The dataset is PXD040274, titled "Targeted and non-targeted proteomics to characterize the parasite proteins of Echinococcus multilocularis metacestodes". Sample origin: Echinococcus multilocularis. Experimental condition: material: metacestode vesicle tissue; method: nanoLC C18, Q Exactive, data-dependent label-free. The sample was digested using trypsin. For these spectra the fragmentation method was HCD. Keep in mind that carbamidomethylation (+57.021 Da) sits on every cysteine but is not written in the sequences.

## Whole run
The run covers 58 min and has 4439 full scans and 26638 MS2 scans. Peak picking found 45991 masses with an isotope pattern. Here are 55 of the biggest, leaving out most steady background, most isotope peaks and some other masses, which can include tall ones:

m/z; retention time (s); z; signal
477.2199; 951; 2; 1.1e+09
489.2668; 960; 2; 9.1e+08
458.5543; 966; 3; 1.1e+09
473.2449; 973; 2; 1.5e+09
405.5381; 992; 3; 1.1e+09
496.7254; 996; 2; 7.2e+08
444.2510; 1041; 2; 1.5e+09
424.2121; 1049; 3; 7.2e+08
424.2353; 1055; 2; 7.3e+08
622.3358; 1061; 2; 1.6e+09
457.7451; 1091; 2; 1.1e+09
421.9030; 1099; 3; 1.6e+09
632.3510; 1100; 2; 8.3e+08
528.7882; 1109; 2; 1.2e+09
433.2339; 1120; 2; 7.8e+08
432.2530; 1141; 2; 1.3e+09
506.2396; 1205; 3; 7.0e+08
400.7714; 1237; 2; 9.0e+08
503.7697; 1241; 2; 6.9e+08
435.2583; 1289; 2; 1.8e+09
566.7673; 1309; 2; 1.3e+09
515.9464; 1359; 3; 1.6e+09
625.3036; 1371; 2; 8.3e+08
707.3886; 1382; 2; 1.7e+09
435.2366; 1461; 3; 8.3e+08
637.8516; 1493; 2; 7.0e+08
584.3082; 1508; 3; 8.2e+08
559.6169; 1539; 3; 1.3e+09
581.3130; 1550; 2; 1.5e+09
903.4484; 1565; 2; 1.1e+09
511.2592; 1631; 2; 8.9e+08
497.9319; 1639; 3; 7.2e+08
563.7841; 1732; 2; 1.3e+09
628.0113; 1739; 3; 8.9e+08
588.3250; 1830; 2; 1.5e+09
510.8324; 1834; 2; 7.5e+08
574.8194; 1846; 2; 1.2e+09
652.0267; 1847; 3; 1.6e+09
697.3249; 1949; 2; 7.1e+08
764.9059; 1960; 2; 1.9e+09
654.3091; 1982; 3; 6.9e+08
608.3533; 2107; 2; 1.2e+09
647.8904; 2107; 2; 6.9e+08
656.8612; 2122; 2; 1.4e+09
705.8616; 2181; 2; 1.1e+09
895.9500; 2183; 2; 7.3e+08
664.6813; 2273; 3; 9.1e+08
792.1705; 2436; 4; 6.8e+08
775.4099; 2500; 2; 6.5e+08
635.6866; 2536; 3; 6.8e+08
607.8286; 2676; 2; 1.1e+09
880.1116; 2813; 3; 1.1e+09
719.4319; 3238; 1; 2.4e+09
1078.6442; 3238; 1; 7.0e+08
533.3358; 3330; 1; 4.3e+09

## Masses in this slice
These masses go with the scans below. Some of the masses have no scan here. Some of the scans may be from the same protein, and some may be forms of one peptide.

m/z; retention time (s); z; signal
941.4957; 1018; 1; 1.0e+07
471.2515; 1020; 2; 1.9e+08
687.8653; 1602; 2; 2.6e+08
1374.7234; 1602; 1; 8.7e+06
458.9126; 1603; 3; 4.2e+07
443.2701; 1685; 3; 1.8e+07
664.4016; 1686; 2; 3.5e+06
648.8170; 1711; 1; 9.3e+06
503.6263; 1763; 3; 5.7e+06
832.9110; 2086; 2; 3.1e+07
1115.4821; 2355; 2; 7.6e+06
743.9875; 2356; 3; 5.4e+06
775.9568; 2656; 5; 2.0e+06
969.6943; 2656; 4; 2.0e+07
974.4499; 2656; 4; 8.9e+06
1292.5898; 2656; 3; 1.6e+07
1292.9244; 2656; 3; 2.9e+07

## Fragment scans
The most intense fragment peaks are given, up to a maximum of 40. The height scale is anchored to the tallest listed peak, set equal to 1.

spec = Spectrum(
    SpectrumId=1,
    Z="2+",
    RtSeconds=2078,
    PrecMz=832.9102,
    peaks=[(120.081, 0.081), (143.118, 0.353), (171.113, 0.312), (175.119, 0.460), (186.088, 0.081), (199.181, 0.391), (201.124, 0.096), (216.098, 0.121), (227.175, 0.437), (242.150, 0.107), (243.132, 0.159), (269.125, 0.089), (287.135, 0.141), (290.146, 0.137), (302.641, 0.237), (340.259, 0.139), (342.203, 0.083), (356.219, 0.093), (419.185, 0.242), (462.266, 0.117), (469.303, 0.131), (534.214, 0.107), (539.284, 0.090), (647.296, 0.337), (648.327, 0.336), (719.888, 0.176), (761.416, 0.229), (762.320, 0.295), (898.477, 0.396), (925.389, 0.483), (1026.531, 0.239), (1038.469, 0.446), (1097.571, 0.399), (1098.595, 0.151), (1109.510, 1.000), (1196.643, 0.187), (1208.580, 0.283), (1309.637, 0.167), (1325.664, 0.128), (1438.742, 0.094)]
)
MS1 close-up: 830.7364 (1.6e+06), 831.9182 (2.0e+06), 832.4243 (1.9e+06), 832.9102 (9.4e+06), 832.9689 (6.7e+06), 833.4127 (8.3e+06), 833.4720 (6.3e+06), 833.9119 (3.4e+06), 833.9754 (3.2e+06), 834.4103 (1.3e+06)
Interpreted peaks:
143.118	a2
171.113	b2
175.119	y1
186.088	internal AN
201.124	internal TV
216.098	internal NT
242.150	b3
269.125	internal ANT-H2O
287.135	internal ANT
290.146	y2
419.185	y3
534.214	y4
539.284	b6-NH3
647.296	y5
762.320	y6
925.389	y7
1038.469	y8
1109.510	y9
1208.580	y10
1309.637	y11
ID: GIANTVALYDIDEDR 99%
Another precursor seems to contribute: LILEVAQHLGESTVR, 2+, precursor 832.97. Ions: b2 227.175, b3 340.259, y4 462.266, b4 469.303, y6 648.327, y7 761.416, y8 898.477, y9 1026.531, y10 1097.571, y11 1196.643

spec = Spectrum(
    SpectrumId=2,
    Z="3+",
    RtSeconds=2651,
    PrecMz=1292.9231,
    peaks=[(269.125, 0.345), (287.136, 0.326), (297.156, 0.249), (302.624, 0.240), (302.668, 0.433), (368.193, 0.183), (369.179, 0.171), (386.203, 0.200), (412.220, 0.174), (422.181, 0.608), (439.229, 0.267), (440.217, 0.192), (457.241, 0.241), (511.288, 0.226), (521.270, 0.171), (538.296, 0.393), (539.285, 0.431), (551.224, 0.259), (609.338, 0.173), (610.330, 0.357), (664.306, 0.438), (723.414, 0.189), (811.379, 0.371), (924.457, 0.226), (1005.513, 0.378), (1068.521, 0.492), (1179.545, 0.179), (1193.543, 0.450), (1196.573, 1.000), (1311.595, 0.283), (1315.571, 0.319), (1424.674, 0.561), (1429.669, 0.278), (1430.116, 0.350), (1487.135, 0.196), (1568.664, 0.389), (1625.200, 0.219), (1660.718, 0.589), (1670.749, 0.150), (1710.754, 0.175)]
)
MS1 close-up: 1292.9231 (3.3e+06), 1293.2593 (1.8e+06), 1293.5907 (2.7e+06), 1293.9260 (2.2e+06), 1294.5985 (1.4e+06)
Interpreted peaks:
269.125	internal ANT-H2O
287.136	internal ANT
386.203	internal ANTV
422.181	y3
439.229	b5-H2O
440.217	b5-NH3
457.241	b5
538.296	b6-H2O
539.285	b6-NH3
551.224	y4
609.338	b7-H2O
610.330	b7-NH3
664.306	y5
723.414	b8-NH3
811.379	y6
924.457	y7
1068.521	y9
1179.545	y10-NH3
1193.543	y20++
1196.573	y10
1311.595	y11
1315.571	y22++
1424.674	y12
1487.135	y25++
1568.664	y26++
1625.200	y27++
1660.718	y28++
1670.749	y14
ID: GIANTVALYDIDEDRCNGEVMDLDQGSLFLESCR via the M+1 peak 99%

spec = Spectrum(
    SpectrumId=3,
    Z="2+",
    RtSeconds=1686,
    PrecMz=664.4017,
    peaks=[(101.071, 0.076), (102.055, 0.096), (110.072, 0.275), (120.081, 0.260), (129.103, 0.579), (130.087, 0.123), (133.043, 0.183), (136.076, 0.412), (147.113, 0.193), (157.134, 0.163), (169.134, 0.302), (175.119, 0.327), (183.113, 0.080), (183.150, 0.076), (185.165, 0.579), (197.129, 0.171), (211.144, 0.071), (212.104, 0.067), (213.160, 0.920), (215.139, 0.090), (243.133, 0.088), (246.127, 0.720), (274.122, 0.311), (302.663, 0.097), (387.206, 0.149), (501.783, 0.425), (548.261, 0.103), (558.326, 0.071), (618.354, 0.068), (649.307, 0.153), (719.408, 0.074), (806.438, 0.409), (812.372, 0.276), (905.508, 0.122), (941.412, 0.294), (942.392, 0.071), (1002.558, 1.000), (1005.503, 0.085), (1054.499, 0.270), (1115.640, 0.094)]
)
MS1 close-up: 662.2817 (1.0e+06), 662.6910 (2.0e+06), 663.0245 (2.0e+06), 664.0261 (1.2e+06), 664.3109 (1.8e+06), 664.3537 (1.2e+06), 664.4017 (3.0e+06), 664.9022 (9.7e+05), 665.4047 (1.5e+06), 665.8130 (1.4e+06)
Interpreted peaks:
169.134	internal PV-CO
175.119	y1
183.150	internal IP-CO
185.165	a2
197.129	internal PV
211.144	internal IP
213.160	b2
501.783	y9++
558.326	y10++
618.354	y5
719.408	y6
806.438	y7
905.508	y8
1002.558	y9
1115.640	y10
ID: IVIPVSTSLKDR 99%
Another precursor seems to contribute: CLLEYTAACAR, 2+, precursor 664.31. Ions: b2 274.122, b3 387.206, y5 548.261, y6 649.307, y7 812.372, y8 941.412, y9 1054.499

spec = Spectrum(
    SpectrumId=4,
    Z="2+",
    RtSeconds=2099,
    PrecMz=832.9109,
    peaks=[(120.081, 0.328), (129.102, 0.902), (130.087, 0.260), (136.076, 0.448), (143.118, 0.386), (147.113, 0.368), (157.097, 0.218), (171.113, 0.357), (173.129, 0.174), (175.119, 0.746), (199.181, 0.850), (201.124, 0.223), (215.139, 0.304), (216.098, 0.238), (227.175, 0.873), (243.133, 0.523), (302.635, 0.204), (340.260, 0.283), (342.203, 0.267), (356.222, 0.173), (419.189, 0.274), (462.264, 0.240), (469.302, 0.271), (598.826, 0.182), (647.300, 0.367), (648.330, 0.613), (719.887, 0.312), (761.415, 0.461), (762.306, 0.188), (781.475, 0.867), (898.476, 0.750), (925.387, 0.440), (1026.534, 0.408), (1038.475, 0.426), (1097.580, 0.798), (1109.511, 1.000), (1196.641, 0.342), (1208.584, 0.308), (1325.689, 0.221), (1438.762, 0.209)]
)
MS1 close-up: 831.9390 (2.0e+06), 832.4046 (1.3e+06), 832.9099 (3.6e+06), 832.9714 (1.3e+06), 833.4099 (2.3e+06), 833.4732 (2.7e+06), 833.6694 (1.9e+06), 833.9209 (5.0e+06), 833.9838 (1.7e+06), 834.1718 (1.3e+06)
The same precursor as scan 1 and at about the same time. Shared peaks include scan 1's b2, y1, y3, y5, y7, y8, y9 and y10.
Interpreted peaks:
136.076	imm. Y
143.118	a2
171.113	b2
175.119	y1
419.189	y3
647.300	y5
925.387	y7
1038.475	y8
1109.511	y9
1208.584	y10
ID: GIANTVALYDIDEDR 99%
Another precursor seems to contribute: LILEVAQHLGESTVR, 2+, precursor 832.97. Ions: b2 227.175, b3 340.260, y4 462.264, b4 469.302, y6 648.330, y7 761.415, y8 898.476, y9 1026.534, y11 1196.641, y12 1325.689, y13 1438.762

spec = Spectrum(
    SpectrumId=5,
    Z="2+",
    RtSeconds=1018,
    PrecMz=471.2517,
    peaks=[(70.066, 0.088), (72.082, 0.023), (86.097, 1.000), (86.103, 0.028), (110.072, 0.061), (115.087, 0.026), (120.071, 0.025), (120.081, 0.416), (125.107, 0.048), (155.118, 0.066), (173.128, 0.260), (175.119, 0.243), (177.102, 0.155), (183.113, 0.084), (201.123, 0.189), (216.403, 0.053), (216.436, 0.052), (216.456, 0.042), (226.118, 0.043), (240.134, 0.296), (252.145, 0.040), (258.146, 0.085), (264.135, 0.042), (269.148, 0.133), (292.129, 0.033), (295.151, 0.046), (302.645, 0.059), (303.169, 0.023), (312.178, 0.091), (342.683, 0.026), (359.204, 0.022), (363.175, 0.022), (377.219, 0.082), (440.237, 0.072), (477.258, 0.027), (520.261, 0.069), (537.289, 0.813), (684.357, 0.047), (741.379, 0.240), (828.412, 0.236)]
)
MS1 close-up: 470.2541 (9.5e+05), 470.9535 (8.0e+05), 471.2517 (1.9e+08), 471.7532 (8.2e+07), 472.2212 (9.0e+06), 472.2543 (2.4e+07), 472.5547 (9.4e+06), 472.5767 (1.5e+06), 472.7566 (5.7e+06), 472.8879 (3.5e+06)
Interpreted peaks:
70.066	imm. P
86.097	imm. L/I
110.072	imm. H
120.081	imm. F
173.128	a2
175.119	y1
183.113	b2-H2O
201.123	b2
226.118	internal PQ
240.134	b3-H2O
258.146	b3
269.148	y4++
292.129	internal SGF
295.151	y2-NH3
312.178	y2
342.683	y5++
363.175	internal PQH
440.237	y3
520.261	y4-NH3
537.289	y4
684.357	y5
741.379	y6
828.412	y7
ID: LSGFPQHR 99%

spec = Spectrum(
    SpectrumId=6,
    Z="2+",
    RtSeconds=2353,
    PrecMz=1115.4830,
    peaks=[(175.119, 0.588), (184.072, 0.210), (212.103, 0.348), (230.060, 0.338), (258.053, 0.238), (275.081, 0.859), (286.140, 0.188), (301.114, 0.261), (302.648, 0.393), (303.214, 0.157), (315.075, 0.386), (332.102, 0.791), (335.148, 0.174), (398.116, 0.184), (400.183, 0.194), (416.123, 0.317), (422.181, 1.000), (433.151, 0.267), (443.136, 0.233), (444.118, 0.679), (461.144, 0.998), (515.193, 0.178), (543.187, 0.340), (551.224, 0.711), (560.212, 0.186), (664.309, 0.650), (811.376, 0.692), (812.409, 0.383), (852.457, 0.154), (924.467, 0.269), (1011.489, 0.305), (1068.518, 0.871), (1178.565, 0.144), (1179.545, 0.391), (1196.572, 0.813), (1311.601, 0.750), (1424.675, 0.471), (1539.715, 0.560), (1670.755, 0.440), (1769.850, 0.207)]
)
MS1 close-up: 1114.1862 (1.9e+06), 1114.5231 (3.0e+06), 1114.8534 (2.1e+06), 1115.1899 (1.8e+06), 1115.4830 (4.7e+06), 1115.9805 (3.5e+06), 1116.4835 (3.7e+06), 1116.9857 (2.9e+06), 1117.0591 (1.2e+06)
Interpreted peaks:
175.119	y1
258.053	b2-NH3
275.081	b2
286.140	internal GEV
301.114	internal NGE
315.075	b3-NH3
332.102	b3
335.148	y2
400.183	internal NGEV
422.181	y3
433.151	a4
443.136	b4-H2O
444.118	b4-NH3
461.144	b4
543.187	b5-NH3
551.224	y4
560.212	b5
664.309	y5
811.376	y6
924.467	y7
1011.489	y8
1068.518	y9
1178.565	y10-H2O
1179.545	y10-NH3
1196.572	y10
1311.601	y11
1424.675	y12
1539.715	y13
1670.755	y14
ID: CNGEVMDLDQGSLFLESCR 99%

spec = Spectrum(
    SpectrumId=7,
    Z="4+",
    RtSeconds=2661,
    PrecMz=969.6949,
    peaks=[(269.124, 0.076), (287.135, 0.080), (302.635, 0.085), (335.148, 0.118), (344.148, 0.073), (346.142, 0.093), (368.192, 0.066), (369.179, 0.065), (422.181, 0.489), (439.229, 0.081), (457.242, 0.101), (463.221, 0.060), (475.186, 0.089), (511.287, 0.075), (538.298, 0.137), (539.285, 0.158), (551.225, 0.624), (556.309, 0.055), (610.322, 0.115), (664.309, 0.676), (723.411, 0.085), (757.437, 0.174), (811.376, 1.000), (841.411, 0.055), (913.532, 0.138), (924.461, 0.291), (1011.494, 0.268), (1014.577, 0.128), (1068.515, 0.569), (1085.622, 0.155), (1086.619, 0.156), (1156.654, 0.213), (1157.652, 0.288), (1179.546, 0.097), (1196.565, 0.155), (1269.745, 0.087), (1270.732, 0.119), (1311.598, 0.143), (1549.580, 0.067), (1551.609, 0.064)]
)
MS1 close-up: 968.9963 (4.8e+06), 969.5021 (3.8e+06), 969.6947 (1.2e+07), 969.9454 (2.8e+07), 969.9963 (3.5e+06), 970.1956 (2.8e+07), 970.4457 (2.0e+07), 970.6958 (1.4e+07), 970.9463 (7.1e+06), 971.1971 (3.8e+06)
Against scan 6, the neutral mass is about 1645.80 Da heavier. Recurring here: that scan's y4, y5, y6, y7, y8, y9, y10 and y11.
Interpreted peaks:
269.124	internal ANT-H2O
287.135	internal ANT
335.148	y2
344.148	internal DID
346.142	internal VMD
422.181	y3
439.229	b5-H2O
457.242	b5
463.221	internal ALYD
475.186	internal EVMD
538.298	b6-H2O
539.285	b6-NH3
551.225	y4
556.309	b6
610.322	b7-NH3
664.309	y5
811.376	y6
924.461	y7
1011.494	y8
1068.515	y9
1179.546	y10-NH3
1196.565	y10
1311.598	y11
ID: GIANTVALYDIDEDRCNGEVMDLDQGSLFLESCR 90%
Another precursor seems to contribute: FAMCSAIAATGVPALVMAR, 2+, precursor 969.00. Ions: y7 757.437, y9 913.532, y10 1014.577, y12 1156.654

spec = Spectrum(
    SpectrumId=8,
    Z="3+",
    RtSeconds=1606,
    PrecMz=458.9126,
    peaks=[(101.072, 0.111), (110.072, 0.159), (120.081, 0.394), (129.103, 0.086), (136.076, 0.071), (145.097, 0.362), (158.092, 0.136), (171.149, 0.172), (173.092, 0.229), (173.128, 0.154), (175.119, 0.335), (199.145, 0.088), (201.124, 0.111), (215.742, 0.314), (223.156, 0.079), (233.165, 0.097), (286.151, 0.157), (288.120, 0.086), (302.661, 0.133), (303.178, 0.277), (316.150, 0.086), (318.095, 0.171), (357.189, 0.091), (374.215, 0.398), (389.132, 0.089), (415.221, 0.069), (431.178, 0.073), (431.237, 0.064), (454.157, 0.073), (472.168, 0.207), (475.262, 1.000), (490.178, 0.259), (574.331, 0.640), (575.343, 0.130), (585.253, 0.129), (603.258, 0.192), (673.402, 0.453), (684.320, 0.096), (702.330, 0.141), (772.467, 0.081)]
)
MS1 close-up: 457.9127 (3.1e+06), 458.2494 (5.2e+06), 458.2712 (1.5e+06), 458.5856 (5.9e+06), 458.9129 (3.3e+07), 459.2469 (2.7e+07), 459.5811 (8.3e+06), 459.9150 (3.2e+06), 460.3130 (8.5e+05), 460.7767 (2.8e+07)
Interpreted peaks:
145.097	a2
158.092	y1-NH3
171.149	internal VV-CO
173.092	b2
173.128	internal VT-CO
175.119	y1
199.145	internal VV
201.124	internal VT
286.151	y3-NH3
288.120	b3
303.178	y3
316.150	internal SDI
318.095	internal DSD
357.189	y4-NH3
374.215	y4
389.132	internal ADSD
415.221	internal SDIV
431.178	internal DSDI
472.168	b5-H2O
475.262	y5
490.178	b5
574.331	y6
585.253	b6-H2O
603.258	b6
673.402	y7
684.320	b7-H2O
702.330	b7
772.467	y8
ID: TADSDIVVVTAGAR 99%

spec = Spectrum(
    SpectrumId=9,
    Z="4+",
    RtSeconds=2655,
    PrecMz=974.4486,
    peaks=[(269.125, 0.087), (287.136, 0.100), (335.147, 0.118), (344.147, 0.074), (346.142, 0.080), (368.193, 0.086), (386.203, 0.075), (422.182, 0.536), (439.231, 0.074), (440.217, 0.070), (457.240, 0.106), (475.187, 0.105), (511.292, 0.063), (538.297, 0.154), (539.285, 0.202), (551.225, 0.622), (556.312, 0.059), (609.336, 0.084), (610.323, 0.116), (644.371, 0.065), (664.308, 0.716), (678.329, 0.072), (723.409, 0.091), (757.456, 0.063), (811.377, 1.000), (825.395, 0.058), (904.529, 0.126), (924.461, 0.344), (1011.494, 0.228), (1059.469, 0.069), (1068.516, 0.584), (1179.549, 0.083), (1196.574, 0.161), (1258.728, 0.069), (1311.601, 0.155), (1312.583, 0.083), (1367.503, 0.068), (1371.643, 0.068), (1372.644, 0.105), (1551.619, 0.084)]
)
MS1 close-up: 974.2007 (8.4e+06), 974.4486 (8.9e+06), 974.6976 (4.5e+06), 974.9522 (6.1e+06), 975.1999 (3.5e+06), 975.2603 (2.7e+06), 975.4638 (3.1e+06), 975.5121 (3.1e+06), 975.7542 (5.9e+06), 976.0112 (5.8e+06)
Interpreted peaks:
269.125	internal ANT-H2O
287.136	internal ANT
335.147	y2
344.147	internal DID
386.203	internal ANTV
422.182	y3
439.231	b5-H2O
440.217	b5-NH3
457.240	b5
538.297	b6-H2O
539.285	b6-NH3
551.225	y4
556.312	b6
609.336	b7-H2O
610.323	b7-NH3
664.308	y5
723.409	b8-NH3
811.377	y6
924.461	y7
1011.494	y8
1068.516	y9
1179.549	y10-NH3
1196.574	y10
1311.601	y11
ID: GIANTVALYDIDEDRCNGEVM(+15.99)DLDQGSLFLESCR via the M+3 peak 75%; GIANTVALYDIDEDRCN(+0.98)GEVM(+15.99)DLDQGSLFLESCR via the M+2 peak 10%

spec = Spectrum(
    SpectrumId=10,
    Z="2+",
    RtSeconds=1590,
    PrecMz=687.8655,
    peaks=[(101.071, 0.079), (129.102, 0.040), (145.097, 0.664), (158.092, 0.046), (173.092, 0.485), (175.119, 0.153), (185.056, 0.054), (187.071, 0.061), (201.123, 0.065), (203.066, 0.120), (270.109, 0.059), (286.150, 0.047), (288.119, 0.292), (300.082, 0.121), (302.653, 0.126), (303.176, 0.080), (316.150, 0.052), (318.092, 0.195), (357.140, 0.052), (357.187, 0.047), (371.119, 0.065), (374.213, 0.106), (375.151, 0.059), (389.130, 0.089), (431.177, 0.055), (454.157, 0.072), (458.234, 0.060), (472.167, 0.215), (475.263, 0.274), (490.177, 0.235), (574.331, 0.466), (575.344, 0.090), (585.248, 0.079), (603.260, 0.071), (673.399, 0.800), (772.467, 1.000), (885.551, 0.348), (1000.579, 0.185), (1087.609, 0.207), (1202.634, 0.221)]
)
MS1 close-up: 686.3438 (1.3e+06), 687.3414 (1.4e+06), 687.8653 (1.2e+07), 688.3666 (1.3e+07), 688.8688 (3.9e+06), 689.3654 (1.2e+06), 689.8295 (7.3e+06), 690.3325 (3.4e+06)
The same neutral mass as scan 8, at another charge and at about the same time. Shared peaks include scan 8's b6, y1, y3, y4, y5, y6, y7 and y8.
Interpreted peaks:
145.097	a2
158.092	y1-NH3
173.092	b2
175.119	y1
185.056	internal DS-H2O
187.071	internal AD
201.123	internal VT
203.066	internal DS
270.109	b3-H2O
286.150	y3-NH3
288.119	b3
300.082	internal DSD-H2O
303.176	y3
316.150	internal SDI
318.092	internal DSD
357.140	b4-H2O
357.187	y4-NH3
374.213	y4
375.151	b4
389.130	internal ADSD
431.177	internal DSDI
458.234	y5-NH3
472.167	b5-H2O
475.263	y5
490.177	b5
574.331	y6
585.248	b6-H2O
603.260	b6
673.399	y7
772.467	y8
885.551	y9
1000.579	y10
1087.609	y11
1202.634	y12
ID: TADSDIVVVTAGAR 99%

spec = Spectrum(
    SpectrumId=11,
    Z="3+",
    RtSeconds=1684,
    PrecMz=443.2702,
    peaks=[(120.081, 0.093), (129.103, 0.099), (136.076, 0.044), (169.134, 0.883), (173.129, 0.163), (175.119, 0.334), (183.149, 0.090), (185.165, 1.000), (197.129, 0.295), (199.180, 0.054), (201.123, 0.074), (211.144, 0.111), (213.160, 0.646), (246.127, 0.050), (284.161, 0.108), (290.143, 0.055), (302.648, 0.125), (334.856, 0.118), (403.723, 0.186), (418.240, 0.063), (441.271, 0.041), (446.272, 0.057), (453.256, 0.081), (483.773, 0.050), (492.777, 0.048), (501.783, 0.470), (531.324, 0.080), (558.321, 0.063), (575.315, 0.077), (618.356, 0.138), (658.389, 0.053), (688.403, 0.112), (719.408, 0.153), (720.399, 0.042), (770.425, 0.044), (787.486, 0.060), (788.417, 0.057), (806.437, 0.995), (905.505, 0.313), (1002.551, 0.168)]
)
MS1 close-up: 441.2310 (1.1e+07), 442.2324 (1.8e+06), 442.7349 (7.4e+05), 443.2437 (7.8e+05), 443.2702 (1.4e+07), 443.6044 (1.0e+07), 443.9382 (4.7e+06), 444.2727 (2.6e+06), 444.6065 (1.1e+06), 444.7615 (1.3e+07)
Same neutral mass as scan 3, at another charge and at about the same time. Shared peaks include scan 3's y1, y5, y6, y7, y8, y9, y9++ and y10++.
Interpreted peaks:
169.134	internal PV-CO
173.129	internal SL-CO
175.119	y1
183.149	internal IP-CO
185.165	a2
197.129	internal PV
201.123	internal SL
211.144	internal IP
213.160	b2
284.161	internal PVS
290.143	y2
334.856	y9+++
403.723	y7++
418.240	y3
453.256	y8++
492.777	y9-H2O++
501.783	y9++
531.324	y4
558.321	y10++
618.356	y5
719.408	y6
806.437	y7
905.505	y8
1002.551	y9
ID: IVIPVSTSLKDR 99%

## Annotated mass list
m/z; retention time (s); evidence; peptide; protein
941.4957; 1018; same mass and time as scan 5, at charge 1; LSGFPQHR; L-lactate dehydrogenase (U6HPC6)
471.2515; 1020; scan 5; LSGFPQHR; L-lactate dehydrogenase (U6HPC6)
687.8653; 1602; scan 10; TADSDIVVVTAGAR; L-lactate dehydrogenase (U6HPC6)
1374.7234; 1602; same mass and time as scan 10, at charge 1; TADSDIVVVTAGAR; L-lactate dehydrogenase (U6HPC6)
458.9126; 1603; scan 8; TADSDIVVVTAGAR; L-lactate dehydrogenase (U6HPC6)
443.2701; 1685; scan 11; IVIPVSTSLKDR; a variant or close relative of L-lactate dehydrogenase (U6HPC6)
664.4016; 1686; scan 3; IVIPVSTSLKDR; a variant or close relative of L-lactate dehydrogenase (U6HPC6)
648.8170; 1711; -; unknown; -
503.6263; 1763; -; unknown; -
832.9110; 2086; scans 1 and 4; GIANTVALYDIDEDR; L-lactate dehydrogenase (U6HPC6)
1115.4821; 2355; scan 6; CNGEVMDLDQGSLFLESCR; L-lactate dehydrogenase (U6HPC6)
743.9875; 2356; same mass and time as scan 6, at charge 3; CNGEVMDLDQGSLFLESCR; L-lactate dehydrogenase (U6HPC6)
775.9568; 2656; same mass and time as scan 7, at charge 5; GIANTVALYDIDEDRCNGEVMDLDQGSLFLESCR; L-lactate dehydrogenase (U6HPC6)
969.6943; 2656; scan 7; GIANTVALYDIDEDRCNGEVMDLDQGSLFLESCR; L-lactate dehydrogenase (U6HPC6)
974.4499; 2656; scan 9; GIANTVALYDIDEDRCNGEVM(+15.99)DLDQGSLFLESCR via the M+3 peak (uncertain); L-lactate dehydrogenase (U6HPC6)
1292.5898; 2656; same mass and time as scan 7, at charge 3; GIANTVALYDIDEDRCNGEVMDLDQGSLFLESCR; L-lactate dehydrogenase (U6HPC6)
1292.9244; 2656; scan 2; GIANTVALYDIDEDRCNGEVMDLDQGSLFLESCR via the M+1 peak; L-lactate dehydrogenase (U6HPC6)

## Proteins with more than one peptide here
- Scans 1, 2, 3, 4, 5, 6, 7, 8, 9, 10 and 11: 6 peptides of L-lactate dehydrogenase (U6HPC6) or of its close relatives.